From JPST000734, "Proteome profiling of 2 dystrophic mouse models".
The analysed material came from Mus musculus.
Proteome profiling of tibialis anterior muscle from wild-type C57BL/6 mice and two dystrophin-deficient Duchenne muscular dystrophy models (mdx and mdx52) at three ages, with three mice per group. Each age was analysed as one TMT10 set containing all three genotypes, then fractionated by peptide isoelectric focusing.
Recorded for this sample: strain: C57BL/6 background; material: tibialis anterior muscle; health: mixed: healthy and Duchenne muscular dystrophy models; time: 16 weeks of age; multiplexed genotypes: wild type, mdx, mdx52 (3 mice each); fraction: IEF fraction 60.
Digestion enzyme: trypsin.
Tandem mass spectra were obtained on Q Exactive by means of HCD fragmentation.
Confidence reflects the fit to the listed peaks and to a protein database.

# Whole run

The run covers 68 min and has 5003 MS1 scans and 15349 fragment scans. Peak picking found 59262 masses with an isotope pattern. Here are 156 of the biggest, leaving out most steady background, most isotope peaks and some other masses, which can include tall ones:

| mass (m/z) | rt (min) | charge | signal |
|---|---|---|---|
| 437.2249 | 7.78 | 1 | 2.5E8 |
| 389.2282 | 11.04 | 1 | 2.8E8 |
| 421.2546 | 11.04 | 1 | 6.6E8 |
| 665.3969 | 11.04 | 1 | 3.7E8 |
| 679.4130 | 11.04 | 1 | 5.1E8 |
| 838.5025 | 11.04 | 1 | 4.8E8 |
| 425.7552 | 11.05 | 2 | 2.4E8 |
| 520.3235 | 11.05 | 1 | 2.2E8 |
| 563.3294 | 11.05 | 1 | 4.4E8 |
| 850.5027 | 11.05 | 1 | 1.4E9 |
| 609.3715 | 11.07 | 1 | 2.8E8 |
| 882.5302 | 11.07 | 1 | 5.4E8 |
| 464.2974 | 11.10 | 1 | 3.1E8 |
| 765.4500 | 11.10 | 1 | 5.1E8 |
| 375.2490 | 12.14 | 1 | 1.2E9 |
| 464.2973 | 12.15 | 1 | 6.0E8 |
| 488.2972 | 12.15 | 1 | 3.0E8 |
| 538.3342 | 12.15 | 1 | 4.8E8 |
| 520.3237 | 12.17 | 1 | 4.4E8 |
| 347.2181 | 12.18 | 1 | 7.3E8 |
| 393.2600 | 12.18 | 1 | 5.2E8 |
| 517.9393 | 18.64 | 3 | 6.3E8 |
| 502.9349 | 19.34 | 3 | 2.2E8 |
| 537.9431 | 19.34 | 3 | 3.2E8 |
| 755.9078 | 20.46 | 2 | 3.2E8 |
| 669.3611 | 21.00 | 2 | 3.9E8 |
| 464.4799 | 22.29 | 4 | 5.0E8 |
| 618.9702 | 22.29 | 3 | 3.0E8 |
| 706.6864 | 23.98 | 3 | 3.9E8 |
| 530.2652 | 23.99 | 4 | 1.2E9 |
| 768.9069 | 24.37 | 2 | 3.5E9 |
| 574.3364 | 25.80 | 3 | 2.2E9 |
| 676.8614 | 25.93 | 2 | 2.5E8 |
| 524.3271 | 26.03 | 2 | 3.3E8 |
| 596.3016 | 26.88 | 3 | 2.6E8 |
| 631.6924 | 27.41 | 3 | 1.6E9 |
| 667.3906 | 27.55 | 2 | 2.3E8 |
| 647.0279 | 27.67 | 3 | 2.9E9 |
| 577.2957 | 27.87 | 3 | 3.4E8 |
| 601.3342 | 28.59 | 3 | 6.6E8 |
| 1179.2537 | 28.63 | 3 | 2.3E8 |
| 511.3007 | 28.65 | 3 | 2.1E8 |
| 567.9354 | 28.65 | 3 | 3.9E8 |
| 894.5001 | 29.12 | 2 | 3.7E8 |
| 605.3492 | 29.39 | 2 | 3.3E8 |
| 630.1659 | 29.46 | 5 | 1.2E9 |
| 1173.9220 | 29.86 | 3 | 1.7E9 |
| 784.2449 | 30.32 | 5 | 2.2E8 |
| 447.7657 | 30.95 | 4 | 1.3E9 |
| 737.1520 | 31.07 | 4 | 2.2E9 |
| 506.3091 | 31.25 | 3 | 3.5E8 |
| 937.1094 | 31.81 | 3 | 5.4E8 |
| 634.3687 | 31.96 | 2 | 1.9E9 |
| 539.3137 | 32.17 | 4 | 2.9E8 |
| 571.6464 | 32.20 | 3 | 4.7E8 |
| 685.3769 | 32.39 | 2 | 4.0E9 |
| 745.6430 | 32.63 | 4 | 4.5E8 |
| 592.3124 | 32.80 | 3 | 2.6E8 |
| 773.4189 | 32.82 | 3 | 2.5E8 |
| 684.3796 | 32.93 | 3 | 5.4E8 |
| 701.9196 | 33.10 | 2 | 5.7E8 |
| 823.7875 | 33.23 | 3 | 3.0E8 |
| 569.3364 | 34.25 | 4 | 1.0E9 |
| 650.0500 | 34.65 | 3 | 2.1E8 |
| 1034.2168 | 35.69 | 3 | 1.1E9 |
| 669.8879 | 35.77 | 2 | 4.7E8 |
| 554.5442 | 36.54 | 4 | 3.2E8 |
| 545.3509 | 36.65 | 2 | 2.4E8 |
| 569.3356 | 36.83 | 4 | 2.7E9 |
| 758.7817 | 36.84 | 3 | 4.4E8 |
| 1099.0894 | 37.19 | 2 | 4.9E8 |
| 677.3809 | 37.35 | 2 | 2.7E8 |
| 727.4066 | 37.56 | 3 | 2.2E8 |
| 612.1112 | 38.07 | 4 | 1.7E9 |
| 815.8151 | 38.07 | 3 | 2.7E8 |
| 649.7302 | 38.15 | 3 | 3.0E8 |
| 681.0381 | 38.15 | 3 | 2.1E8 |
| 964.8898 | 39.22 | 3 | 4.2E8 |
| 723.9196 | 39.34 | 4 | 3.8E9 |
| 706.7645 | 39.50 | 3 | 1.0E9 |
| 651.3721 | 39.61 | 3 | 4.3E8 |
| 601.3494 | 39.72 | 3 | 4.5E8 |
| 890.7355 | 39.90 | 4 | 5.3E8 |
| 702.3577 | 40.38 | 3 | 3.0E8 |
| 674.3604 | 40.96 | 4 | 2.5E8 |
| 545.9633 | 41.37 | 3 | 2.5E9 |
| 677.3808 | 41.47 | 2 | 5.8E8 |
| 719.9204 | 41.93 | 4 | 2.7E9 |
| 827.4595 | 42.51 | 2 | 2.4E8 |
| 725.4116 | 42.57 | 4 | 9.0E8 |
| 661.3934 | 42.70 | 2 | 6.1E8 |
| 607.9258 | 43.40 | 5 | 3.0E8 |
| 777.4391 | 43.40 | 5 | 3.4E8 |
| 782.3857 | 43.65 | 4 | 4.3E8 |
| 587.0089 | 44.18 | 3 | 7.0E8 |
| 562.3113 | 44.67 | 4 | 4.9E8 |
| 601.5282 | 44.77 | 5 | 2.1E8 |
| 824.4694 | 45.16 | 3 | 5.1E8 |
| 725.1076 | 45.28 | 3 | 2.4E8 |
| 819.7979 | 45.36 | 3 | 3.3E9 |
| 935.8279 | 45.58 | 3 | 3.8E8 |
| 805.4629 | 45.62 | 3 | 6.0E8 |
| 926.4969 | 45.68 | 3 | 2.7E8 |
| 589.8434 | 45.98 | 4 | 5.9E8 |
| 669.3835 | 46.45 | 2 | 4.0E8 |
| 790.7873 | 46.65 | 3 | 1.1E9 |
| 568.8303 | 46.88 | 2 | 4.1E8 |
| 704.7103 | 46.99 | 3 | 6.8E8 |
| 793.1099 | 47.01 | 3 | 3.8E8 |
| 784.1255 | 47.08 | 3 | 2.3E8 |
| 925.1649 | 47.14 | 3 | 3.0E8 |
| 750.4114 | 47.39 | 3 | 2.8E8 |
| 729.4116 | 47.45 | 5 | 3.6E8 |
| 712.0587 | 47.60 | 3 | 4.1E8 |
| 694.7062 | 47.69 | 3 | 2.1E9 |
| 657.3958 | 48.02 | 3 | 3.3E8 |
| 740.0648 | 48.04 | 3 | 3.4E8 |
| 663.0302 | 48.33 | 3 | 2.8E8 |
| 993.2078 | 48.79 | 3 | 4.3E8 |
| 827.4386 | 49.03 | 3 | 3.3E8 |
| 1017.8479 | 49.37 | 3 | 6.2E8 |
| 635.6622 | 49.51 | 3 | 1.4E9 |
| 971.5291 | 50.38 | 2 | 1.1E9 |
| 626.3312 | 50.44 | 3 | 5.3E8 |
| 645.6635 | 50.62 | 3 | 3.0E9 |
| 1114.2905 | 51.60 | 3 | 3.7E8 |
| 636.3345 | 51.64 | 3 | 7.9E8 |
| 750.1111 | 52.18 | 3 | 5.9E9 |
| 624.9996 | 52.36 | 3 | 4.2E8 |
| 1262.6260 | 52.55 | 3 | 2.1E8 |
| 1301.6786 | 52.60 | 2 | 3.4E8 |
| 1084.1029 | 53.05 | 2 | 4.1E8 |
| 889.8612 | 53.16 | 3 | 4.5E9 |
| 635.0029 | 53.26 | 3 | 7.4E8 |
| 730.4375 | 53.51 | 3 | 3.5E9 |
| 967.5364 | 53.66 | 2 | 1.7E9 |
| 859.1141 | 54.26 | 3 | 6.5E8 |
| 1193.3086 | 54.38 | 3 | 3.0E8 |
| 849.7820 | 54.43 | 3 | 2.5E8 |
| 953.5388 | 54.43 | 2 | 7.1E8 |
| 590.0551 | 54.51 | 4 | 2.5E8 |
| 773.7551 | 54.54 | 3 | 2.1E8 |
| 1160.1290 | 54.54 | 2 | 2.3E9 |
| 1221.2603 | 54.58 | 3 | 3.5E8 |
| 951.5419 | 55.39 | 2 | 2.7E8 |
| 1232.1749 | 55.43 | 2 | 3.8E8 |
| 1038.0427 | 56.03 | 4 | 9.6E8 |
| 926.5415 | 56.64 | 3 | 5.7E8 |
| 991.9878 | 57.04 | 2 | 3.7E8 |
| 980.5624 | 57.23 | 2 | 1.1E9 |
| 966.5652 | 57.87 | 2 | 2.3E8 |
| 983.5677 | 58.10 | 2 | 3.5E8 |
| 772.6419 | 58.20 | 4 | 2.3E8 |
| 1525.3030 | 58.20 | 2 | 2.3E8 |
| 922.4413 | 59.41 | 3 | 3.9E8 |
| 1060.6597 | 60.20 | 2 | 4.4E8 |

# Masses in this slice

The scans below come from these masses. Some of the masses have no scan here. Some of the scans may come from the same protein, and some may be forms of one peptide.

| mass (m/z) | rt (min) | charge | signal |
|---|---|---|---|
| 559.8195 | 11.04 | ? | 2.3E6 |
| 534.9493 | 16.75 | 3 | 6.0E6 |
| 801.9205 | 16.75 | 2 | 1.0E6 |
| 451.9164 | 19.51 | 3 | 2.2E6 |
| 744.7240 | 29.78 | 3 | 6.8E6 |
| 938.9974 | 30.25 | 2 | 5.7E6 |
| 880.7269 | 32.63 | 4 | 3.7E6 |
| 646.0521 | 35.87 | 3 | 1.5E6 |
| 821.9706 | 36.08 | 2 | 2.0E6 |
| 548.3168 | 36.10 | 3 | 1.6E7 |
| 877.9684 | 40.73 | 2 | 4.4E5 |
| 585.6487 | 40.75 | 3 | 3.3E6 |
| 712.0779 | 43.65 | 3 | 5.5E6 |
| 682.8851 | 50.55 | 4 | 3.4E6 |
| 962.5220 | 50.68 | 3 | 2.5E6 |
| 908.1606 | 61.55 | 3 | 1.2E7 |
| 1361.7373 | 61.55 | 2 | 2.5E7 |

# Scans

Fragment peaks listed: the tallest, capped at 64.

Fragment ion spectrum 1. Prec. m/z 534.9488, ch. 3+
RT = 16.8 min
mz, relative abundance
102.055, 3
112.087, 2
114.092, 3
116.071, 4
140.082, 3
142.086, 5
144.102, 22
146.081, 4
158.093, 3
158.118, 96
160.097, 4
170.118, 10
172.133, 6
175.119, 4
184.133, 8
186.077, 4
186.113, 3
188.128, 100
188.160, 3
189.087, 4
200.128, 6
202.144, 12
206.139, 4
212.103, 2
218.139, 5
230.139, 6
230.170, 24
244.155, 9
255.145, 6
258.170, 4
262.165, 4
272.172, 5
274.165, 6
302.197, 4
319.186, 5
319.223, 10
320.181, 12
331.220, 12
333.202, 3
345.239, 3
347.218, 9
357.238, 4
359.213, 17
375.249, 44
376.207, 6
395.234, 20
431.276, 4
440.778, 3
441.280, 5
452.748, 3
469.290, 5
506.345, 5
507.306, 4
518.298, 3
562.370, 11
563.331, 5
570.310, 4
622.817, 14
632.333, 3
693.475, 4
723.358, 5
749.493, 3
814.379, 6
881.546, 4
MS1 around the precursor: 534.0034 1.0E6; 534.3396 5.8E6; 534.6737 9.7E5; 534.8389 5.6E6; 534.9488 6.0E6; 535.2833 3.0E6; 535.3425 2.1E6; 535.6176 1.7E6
Match: (tmt)-EPNEDC(cam)K(tmt)PR, 0.99
Protein: Catenin delta-1 (Ctnnd1, P30999)
Peaks accounted for:
* 175.12 = y1
* 272.17 = y2
* 395.23 = y4++
* 452.75 = y5++
* 622.82 = y8++
* 359.21 = b1
* 570.31 = b3
* 814.38 = b5
* 158.09 = y1-NH3
* 255.15 = y2-NH3
* 331.22 = a1
* 102.06 = Imm-E
* 112.09 = Imm-R-NH3
* 230.17 = cleaved tag

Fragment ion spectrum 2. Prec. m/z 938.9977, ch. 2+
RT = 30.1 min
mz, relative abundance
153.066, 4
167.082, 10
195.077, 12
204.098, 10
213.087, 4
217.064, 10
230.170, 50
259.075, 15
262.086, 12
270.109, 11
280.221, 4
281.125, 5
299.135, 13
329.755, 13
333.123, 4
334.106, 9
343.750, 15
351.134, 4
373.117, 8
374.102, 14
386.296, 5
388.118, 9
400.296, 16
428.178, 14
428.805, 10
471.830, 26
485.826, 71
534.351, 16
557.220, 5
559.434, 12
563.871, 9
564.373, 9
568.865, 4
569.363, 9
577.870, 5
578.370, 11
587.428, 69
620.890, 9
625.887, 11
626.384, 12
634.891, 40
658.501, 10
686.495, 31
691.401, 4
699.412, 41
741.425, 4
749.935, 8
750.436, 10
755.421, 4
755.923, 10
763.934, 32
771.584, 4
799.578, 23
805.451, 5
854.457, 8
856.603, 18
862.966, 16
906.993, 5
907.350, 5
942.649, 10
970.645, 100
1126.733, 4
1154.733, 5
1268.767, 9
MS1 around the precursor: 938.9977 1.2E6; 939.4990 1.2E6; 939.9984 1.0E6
Match: (tmt)-K(tmt)VLGNPSNEEM(ox)NA, 0.99
Protein: Myosin light chain 1/3, skeletal muscle isoform (Myl1, P05977)
Peaks accounted for:
* 204.10 = y2
* 351.13 = y3
* 907.35 = y8
* 587.43 = b1
* 686.50 = b2
* 799.58 = b3
* 856.60 = b4
* 970.65 = b5
* 534.35 = b6++
* 1154.73 = b7
* 577.87 = b7++
* 1268.77 = b8
* 634.89 = b8++
* 699.41 = b9++
* 763.93 = b10++
* 333.12 = y3-H2O
* 334.11 = y3-NH3
* 568.87 = b7-H2O++
* 625.89 = b8-H2O++
* 626.38 = b8-NH3++
* 755.42 = b10-NH3++
* 559.43 = a1
* 658.50 = a2
* 771.58 = a3
* 942.65 = a5
* 1126.73 = a7
* 906.99 = precursor-CH4SO++
* 262.09 = internal M(ox)N
* 281.13 = internal NPS-H2O
* 299.14 = internal NPS
* 428.18 = internal PSNE
* 557.22 = internal PSNEE
* 230.17 = cleaved tag

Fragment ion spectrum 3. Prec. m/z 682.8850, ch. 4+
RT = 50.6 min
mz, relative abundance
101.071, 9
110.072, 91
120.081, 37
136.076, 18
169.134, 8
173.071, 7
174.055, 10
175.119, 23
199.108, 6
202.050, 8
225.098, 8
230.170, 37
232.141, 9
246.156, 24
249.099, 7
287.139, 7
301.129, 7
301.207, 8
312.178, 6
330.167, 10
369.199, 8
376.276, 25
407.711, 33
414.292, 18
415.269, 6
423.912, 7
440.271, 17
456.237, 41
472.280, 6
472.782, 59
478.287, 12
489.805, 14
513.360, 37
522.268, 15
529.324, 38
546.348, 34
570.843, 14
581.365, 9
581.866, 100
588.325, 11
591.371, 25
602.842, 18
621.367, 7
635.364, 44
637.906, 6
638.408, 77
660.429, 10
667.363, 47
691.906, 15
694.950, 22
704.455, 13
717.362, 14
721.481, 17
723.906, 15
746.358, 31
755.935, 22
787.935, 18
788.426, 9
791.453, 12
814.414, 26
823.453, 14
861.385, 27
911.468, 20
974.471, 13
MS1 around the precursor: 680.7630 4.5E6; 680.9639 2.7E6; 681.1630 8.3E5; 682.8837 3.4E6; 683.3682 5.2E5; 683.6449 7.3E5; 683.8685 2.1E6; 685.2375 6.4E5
Match: (tmt)-K(tmt)YEVLALLYHEPPED(-h2o)DK(tmt), 0.50; else (tmt)-K(tmt)YEVLALLYHEPPEDD(-h2o)K(tmt), 0.40
Protein: Calsequestrin-1 (Casq1, O09165)
Peaks accounted for, assuming the first:
* 376.28 = y1
* 246.16 = y2++
* 588.33 = y3
* 717.36 = y4
* 814.41 = y5
* 407.71 = y5++
* 911.47 = y6
* 456.24 = y6++
* 440.27 = b3++
* 489.81 = b4++
* 546.35 = b5++
* 581.87 = b6++
* 638.41 = b7++
* 694.95 = b8++
* 301.13 = internal YH
* 110.07 = Imm-H
* 136.08 = Imm-Y
* 230.17 = cleaved tag

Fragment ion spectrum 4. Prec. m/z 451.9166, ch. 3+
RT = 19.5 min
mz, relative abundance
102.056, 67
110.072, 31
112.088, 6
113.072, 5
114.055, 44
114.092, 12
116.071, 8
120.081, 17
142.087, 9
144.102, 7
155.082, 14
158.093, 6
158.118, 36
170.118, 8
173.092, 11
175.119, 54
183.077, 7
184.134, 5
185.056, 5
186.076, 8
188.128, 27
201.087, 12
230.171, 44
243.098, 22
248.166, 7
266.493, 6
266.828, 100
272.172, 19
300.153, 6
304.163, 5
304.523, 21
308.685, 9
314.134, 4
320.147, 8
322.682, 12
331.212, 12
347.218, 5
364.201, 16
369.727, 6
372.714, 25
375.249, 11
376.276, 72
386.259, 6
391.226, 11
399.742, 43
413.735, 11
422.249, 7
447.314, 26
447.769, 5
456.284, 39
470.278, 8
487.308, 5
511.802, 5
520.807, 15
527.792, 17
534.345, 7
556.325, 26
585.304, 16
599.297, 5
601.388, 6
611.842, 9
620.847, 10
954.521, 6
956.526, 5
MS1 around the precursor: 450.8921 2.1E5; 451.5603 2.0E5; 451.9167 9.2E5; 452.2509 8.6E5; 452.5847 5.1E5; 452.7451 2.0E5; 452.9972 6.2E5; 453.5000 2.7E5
Match: (ac)-AEAELHK(tmt)ER, 0.99
Protein: PALM2-AKAP2 fusion protein (Pakap, O54931)
Peaks accounted for:
* 175.12 = y1
* 304.16 = y2
* 331.21 = y3++
* 399.74 = y4++
* 456.28 = y5++
* 520.81 = y6++
* 556.33 = y7++
* 620.85 = y8++
* 114.06 = b1
* 243.10 = b2
* 314.13 = b3
* 158.09 = y1-NH3
* 391.23 = y4-NH3++
* 447.77 = y5-NH3++
* 511.80 = y6-H2O++
* 611.84 = y8-H2O++
* 102.06 = Imm-E
* 110.07 = Imm-H
* 112.09 = Imm-R-NH3
* 230.17 = cleaved tag

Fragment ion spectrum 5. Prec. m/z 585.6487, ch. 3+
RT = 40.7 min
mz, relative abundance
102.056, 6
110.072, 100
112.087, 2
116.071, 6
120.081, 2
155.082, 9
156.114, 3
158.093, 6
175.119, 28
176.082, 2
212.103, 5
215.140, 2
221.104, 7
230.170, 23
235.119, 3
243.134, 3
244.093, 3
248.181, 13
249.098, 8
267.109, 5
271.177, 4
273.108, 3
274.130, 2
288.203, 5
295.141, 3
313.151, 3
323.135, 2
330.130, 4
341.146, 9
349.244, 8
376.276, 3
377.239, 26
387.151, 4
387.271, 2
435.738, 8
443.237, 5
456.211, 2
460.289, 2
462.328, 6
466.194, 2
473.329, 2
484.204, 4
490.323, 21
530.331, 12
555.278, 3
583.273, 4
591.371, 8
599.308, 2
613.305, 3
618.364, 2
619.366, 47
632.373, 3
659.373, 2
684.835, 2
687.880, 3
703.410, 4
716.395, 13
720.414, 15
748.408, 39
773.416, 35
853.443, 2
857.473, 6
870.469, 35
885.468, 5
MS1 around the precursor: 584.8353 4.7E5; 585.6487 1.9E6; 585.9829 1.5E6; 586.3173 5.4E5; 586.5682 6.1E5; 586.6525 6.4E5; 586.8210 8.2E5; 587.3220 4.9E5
Match: (tmt)-FLEEHPGGEE(me)VLR, 0.90
Protein: Cytochrome b5 (Cyb5a, P56395)
Peaks accounted for:
* 175.12 = y1
* 288.20 = y2
* 387.27 = y3
* 530.33 = y4
* 659.37 = y5
* 716.40 = y6
* 773.42 = y7
* 870.47 = y8
* 435.74 = y8++
* 377.24 = b1
* 490.32 = b2
* 619.37 = b3
* 748.41 = b4
* 885.47 = b5
* 443.24 = b5++
* 613.31 = b9++
* 684.84 = b10++
* 158.09 = y1-NH3
* 271.18 = y2-NH3
* 853.44 = y8-NH3
* 349.24 = a1
* 462.33 = a2
* 591.37 = a3
* 720.41 = a4
* 857.47 = a5
* 155.08 = internal PG
* 212.10 = internal PGG
* 215.14 = internal LE-CO
* 235.12 = internal HP
* 243.13 = internal LE
* 244.09 = internal GGE
* 249.10 = internal EH-H2O
* 267.11 = internal EH
* 273.11 = internal EE(me)
* 330.13 = internal GEE(me)
* 341.15 = internal PGGE
* 387.15 = internal GGEE(me)
* 484.20 = internal PGGEE(me)
* 583.27 = internal PGGEE(me)V
* 102.06 = Imm-E
* 110.07 = Imm-H
* 112.09 = Imm-R-NH3
* 120.08 = Imm-F
* 230.17 = cleaved tag

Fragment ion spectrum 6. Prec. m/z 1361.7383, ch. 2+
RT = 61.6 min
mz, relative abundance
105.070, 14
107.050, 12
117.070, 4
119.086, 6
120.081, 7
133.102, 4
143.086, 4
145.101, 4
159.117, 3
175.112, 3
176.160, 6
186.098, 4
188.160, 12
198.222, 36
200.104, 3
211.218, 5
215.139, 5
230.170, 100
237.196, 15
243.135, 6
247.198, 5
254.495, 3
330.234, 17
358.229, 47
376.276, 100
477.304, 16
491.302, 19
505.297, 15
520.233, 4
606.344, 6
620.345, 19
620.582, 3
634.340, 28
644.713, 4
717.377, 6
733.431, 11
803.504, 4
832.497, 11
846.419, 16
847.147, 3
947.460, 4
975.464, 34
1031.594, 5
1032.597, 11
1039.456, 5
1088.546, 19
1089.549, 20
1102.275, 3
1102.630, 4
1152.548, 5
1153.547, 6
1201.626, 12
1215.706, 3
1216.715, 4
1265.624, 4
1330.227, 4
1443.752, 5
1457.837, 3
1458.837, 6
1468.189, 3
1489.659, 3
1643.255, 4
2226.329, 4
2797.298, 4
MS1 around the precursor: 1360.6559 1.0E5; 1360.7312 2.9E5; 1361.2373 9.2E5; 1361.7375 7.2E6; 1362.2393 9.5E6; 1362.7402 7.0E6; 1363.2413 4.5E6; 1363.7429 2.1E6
Match: (tmt)-QFEM(ox)EELILELAAQVLEDK(tmt), 0.99
Protein: Calsequestrin-1 (Casq1, O09165)
Peaks accounted for:
* 376.28 = y1
* 491.30 = y2
* 620.35 = y3
* 733.43 = y4
* 832.50 = y5
* 1031.59 = y7
* 1102.63 = y8
* 1215.71 = y9
* 1457.84 = y11
* 358.23 = b1
* 505.30 = b2
* 634.34 = b3
* 1039.46 = b6
* 1152.55 = b7
* 1265.62 = b8
* 717.38 = b4-CH4SO
* 846.42 = b5-CH4SO
* 975.46 = b6-CH4SO
* 1088.55 = b7-CH4SO
* 1201.63 = b8-CH4SO
* 1443.75 = b10-CH4SO
* 330.23 = a1
* 477.30 = a2
* 606.34 = a3
* 200.10 = internal AQ
* 215.14 = internal EL-CO
* 243.14 = internal EL
* 120.08 = Imm-F
* 230.17 = cleaved tag
* 1089.55 = b7-CH4SO iso1
* 1153.55 = b7 iso1
* 1216.72 = y9 iso1

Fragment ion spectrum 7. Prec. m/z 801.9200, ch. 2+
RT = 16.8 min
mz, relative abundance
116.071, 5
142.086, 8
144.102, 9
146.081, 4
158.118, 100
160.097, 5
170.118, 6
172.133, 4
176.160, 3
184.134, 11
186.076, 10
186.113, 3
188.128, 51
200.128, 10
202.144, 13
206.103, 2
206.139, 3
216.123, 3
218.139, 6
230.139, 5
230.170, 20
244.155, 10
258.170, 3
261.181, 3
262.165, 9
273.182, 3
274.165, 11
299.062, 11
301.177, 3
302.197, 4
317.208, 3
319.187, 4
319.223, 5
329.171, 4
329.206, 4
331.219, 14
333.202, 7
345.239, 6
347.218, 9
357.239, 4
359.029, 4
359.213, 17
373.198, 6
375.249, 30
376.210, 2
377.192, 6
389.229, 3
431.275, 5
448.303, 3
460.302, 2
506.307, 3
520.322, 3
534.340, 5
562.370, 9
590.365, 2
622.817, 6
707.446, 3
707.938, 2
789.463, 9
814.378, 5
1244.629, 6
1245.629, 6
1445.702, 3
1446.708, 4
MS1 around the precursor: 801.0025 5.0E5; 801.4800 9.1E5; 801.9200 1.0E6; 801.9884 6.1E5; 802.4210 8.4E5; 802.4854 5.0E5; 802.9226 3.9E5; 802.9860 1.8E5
Same neutral mass as scan 1, at another charge and at about the same time. Recurring here: that scan's b1, b5 and y8++.
Match: (tmt)-EPNEDC(cam)K(tmt)PR, 0.80
Protein: Catenin delta-1 (Ctnnd1, P30999), if the peptide is right
Peaks accounted for:
* 789.46 = y4
* 1244.63 = y8
* 622.82 = y8++
* 359.21 = b1
* 814.38 = b5
* 331.22 = a1
* 230.17 = cleaved tag
* 1245.63 = y8 iso1

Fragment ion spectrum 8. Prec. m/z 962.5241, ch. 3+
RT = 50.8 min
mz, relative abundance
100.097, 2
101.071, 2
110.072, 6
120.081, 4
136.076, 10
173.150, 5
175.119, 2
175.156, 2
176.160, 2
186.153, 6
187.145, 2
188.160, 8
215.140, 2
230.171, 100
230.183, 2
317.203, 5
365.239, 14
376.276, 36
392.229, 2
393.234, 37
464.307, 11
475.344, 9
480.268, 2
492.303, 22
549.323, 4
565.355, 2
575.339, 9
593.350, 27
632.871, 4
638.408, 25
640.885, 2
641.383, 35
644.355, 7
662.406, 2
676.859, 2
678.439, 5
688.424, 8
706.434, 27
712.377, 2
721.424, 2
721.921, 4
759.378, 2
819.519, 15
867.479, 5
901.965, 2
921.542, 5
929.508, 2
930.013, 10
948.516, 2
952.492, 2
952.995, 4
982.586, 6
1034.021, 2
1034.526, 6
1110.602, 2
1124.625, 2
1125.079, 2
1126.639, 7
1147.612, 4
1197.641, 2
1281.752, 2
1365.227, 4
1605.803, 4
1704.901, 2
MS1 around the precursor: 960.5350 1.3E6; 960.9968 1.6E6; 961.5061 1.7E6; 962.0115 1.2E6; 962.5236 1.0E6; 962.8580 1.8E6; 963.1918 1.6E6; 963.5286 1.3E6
Match: (tmt)-YVTLIYTNYEN(deam)GK(tmt)NDYVK(tmt), 0.95
Protein: Glutathione S-transferase P 1 (Gstp1, P19157)
Peaks accounted for:
* 376.28 = y1
* 475.34 = y2
* 638.41 = y3
* 867.48 = y5
* 1281.75 = y7
* 641.38 = y7++
* 901.97 = y11++
* 952.49 = y12++
* 1034.02 = y13++
* 1197.64 = y16++
* 393.23 = b1
* 492.30 = b2
* 593.35 = b3
* 706.43 = b4
* 819.52 = b5
* 982.59 = b6
* 632.87 = y7-NH3++
* 575.34 = b3-H2O
* 688.42 = b4-H2O
* 365.24 = a1
* 464.31 = a2
* 565.36 = a3
* 678.44 = a4
* 187.15 = internal TL-CO
* 215.14 = internal TL
* 644.36 = internal N(deam)GK(tmt)N
* 136.08 = Imm-Y
* 230.17 = cleaved tag
* 953.00 = y12++ iso1
* 1034.53 = y13++ iso1

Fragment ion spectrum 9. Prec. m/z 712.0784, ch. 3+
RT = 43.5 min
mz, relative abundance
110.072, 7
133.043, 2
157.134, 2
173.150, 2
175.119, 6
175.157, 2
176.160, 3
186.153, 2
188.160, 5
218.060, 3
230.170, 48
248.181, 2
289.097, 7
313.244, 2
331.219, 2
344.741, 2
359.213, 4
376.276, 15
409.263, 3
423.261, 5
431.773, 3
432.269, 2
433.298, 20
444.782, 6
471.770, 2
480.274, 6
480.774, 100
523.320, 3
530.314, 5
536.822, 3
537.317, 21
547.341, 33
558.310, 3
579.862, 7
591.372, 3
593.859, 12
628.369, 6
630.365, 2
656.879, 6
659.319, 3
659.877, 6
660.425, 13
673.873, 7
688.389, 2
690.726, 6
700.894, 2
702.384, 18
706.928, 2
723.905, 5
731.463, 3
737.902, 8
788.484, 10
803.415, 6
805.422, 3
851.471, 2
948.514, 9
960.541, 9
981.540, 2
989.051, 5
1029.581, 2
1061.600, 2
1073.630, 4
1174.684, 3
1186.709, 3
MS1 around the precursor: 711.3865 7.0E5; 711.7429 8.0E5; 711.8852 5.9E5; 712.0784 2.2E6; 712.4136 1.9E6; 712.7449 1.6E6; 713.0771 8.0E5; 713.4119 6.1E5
Match: (tmt)-EK(tmt)EDLLC(cam)GAINGK(tmt), 0.99
Protein: Cation-independent mannose-6-phosphate receptor (Igf2r, Q07113)
Peaks accounted for:
* 376.28 = y1
* 433.30 = y2
* 547.34 = y3
* 660.43 = y4
* 731.46 = y5
* 788.48 = y6
* 948.51 = y7
* 1061.60 = y8
* 1174.68 = y9
* 359.21 = b1
* 423.26 = b3++
* 960.54 = b4
* 480.77 = b4++
* 1073.63 = b5
* 537.32 = b5++
* 1186.71 = b6
* 593.86 = b6++
* 673.87 = b7++
* 702.38 = b8++
* 737.90 = b9++
* 851.47 = b11++
* 530.31 = y3-NH3
* 471.77 = b4-H2O++
* 331.22 = a1
* 218.06 = internal C(cam)G
* 289.10 = internal C(cam)GA
* 133.04 = Imm-C(cam)
* 230.17 = cleaved tag

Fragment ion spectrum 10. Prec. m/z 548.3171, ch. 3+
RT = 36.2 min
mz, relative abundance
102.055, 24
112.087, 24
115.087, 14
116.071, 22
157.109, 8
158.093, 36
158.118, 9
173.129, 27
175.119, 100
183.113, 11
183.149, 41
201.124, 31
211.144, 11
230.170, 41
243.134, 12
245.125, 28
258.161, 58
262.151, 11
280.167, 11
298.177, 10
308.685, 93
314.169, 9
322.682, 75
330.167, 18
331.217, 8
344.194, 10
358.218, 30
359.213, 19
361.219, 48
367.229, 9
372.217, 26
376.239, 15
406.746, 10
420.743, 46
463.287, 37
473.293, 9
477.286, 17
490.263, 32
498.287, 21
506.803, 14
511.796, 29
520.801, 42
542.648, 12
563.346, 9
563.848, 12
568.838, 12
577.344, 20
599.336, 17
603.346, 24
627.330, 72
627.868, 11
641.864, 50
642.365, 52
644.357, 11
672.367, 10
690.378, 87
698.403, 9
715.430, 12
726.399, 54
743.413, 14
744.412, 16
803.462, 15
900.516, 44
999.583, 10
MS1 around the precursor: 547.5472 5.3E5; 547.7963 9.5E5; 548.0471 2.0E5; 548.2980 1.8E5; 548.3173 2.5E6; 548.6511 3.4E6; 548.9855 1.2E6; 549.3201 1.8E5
Match: (tmt)-EREVPISLEVSR, 0.99
Protein: Synemin (Synm, Q70IV5)
Peaks accounted for:
* 175.12 = y1
* 262.15 = y2
* 361.22 = y3
* 490.26 = y4
* 603.35 = y5
* 690.38 = y6
* 803.46 = y7
* 900.52 = y8
* 999.58 = y9
* 359.21 = b1
* 258.16 = b2++
* 644.36 = b3
* 322.68 = b3++
* 372.22 = b4++
* 420.74 = b5++
* 477.29 = b6++
* 520.80 = b7++
* 577.34 = b8++
* 641.86 = b9++
* 157.11 = y1-H2O
* 158.09 = y1-NH3
* 245.13 = y2-NH3
* 344.19 = y3-NH3
* 672.37 = y6-H2O
* 498.29 = b2-NH3
* 627.33 = b3-NH3
* 314.17 = b3-NH3++
* 726.40 = b4-NH3
* 511.80 = b7-H2O++
* 331.22 = a1
* 173.13 = internal IS-CO
* 183.11 = internal IS-H2O
* 183.15 = internal PI-CO
* 201.12 = internal IS
* 211.14 = internal PI
* 243.13 = internal LE
* 280.17 = internal PIS-H2O
* 298.18 = internal PIS
* 330.17 = internal SLE
* 102.06 = Imm-E
* 112.09 = Imm-R-NH3
* 230.17 = cleaved tag
* 642.37 = b9++ iso1

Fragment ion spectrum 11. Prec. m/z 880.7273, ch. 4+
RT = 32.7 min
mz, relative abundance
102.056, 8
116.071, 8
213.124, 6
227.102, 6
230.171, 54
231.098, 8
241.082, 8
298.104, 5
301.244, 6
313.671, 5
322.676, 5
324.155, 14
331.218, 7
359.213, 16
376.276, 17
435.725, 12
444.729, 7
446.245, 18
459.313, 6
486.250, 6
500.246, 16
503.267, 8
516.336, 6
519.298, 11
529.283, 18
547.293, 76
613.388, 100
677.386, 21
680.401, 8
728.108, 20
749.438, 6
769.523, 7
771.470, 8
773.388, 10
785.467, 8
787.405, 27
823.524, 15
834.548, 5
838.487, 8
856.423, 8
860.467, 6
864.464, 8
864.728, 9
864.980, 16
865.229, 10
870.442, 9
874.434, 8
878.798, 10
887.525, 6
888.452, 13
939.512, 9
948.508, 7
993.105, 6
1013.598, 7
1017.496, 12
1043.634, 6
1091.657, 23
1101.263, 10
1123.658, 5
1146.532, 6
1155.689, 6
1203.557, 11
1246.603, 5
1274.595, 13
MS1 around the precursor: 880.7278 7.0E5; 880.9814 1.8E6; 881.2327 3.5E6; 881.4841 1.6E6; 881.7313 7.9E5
Match: (tmt)-ESTPE(me)TEEGAPTTSEEK(tmt)K(tmt)PIP(ox)GMK(tmt), 0.55; else (tmt)-ESTPE(me)TEEGAPTTSEEK(tmt)K(tmt)PIPGM(ox)K(tmt), 0.35
Protein: Small muscular protein (Smpx, Q9DC77)
Peaks accounted for, assuming the first:
* 376.28 = y1
* 677.39 = y4
* 887.53 = y6
* 1123.66 = y14++
* 749.44 = y14+++
* 359.21 = b1
* 446.25 = b2
* 547.29 = b3
* 787.41 = b5
* 888.45 = b6
* 1017.50 = b7
* 1146.53 = b8
* 1203.56 = b9
* 1274.60 = b10
* 948.51 = b20+++
* 529.28 = b3-H2O
* 870.44 = b6-H2O
* 331.22 = a1
* 519.30 = a3
* 1246.60 = a10
* 102.06 = Imm-E
* 230.17 = cleaved tag

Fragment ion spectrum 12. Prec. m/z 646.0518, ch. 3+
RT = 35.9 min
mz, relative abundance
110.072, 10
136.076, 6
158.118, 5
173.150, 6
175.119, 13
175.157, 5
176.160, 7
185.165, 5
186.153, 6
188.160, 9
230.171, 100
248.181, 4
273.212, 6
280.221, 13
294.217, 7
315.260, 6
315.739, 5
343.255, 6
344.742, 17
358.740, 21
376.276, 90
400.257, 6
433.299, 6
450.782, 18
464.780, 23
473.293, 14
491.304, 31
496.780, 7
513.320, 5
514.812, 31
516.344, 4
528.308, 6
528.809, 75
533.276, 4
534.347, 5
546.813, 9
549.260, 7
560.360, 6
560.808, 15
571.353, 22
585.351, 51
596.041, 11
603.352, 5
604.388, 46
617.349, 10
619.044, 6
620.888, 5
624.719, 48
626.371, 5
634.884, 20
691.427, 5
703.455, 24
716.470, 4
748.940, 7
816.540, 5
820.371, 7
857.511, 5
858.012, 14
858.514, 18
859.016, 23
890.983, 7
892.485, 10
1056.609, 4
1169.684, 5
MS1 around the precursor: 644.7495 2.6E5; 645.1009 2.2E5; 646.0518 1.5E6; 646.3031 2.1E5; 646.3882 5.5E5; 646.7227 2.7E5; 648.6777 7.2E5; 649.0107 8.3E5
Match: (tmt)-K(tmt)EM(ox)EQLVLDK(tmt), 0.99
Protein: Synapse-associated protein 1 (Syap1, Q9D5V6)
Peaks accounted for:
* 376.28 = y1
* 491.30 = y2
* 604.39 = y3
* 703.46 = y4
* 816.54 = y5
* 294.22 = b1++
* 716.47 = b2
* 358.74 = b2++
* 496.78 = b4++
* 560.81 = b5++
* 617.35 = b6++
* 473.29 = y2-H2O
* 400.26 = y5-NH3++
* 1056.61 = y7-NH3
* 528.81 = y7-NH3++
* 624.72 = precursor-CH4SO+++
* 230.17 = cleaved tag

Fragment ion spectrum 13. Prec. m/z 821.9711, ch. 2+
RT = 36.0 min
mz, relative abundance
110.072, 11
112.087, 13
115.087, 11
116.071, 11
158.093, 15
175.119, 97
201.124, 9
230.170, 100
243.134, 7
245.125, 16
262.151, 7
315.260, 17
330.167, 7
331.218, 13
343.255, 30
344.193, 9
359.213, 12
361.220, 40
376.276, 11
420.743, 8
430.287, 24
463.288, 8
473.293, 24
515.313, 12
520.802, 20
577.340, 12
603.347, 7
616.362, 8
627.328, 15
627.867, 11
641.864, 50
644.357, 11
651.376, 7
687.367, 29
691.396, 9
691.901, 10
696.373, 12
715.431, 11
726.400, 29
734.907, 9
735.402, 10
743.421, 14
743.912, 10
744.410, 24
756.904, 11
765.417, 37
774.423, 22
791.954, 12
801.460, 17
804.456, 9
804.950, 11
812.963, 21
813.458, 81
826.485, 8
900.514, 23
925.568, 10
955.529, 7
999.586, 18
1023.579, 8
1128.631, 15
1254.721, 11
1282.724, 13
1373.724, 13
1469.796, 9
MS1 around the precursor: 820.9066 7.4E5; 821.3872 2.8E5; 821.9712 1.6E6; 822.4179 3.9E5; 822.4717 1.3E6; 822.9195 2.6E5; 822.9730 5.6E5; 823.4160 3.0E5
The same neutral mass as scan 10, in a different charge state and at about the same time. Shared peaks include scan 10's b8++, b9++, y1, y2, y3, y5, y8 and y9.
Match: (tmt)-EREVPISLEVSR, 0.99
Protein: Synemin (Synm, Q70IV5)
Peaks accounted for:
* 175.12 = y1
* 262.15 = y2
* 361.22 = y3
* 603.35 = y5
* 900.51 = y8
* 999.59 = y9
* 1128.63 = y10
* 359.21 = b1
* 515.31 = b2
* 644.36 = b3
* 743.42 = b4
* 520.80 = b7++
* 577.34 = b8++
* 1282.72 = b9
* 641.86 = b9++
* 691.40 = b10++
* 734.91 = b11++
* 158.09 = y1-NH3
* 245.13 = y2-NH3
* 344.19 = y3-NH3
* 627.33 = b3-NH3
* 726.40 = b4-NH3
* 1023.58 = b7-NH3
* 331.22 = a1
* 616.36 = a3
* 715.43 = a4
* 1254.72 = a9
* 812.96 = precursor-H2O++
* 813.46 = precursor-NH3++
* 201.12 = internal IS
* 243.13 = internal LE
* 330.17 = internal SLE
* 112.09 = Imm-R-NH3
* 230.17 = cleaved tag
* 691.90 = b10++ iso1
* 735.40 = b11++ iso1

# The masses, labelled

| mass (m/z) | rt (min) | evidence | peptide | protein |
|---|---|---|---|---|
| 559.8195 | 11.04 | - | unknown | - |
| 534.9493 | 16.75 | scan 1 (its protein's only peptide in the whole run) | (tmt)-EPNEDC(cam)K(tmt)PR | Ctnnd1 (rests on one peptide) |
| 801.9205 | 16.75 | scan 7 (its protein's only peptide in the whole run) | (tmt)-EPNEDC(cam)K(tmt)PR (uncertain) | Ctnnd1, if the peptide is right (rests on one peptide) |
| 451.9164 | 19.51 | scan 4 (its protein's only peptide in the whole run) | (ac)-AEAELHK(tmt)ER | Pakap (rests on one peptide) |
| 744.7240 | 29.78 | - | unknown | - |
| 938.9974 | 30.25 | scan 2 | (tmt)-K(tmt)VLGNPSNEEM(ox)NA | Myl1 |
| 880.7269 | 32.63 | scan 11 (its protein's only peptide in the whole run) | (tmt)-ESTPE(me)TEEGAPTTSEEK(tmt)K(tmt)PIP(ox)GMK(tmt) (site uncertain) | Smpx (rests on one peptide) |
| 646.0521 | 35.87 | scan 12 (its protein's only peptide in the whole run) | (tmt)-K(tmt)EM(ox)EQLVLDK(tmt) | Syap1 (rests on one peptide) |
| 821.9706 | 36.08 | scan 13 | (tmt)-EREVPISLEVSR | Synm |
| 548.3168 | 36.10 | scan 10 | (tmt)-EREVPISLEVSR | Synm |
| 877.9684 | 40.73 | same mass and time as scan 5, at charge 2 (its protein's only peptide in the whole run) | (tmt)-FLEEHPGGEE(me)VLR | Cyb5a (rests on one peptide) |
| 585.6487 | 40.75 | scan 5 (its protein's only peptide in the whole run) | (tmt)-FLEEHPGGEE(me)VLR | Cyb5a (rests on one peptide) |
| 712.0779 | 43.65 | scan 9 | (tmt)-EK(tmt)EDLLC(cam)GAINGK(tmt) | Igf2r |
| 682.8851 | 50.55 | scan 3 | (tmt)-K(tmt)YEVLALLYHEPPED(-h2o)DK(tmt) (site uncertain) | Casq1 |
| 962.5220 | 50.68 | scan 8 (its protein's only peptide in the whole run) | (tmt)-YVTLIYTNYEN(deam)GK(tmt)NDYVK(tmt) | Gstp1 (rests on one peptide) |
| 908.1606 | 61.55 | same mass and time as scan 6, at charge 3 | (tmt)-QFEM(ox)EELILELAAQVLEDK(tmt) | Casq1 |
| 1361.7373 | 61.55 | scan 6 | (tmt)-QFEM(ox)EELILELAAQVLEDK(tmt) | Casq1 |

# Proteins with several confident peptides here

- Scans 3 and 6: 2 peptides of Calsequestrin-1 (Casq1, O09165). These scans cover residues 63-79 and 84-102 of its 405 residues.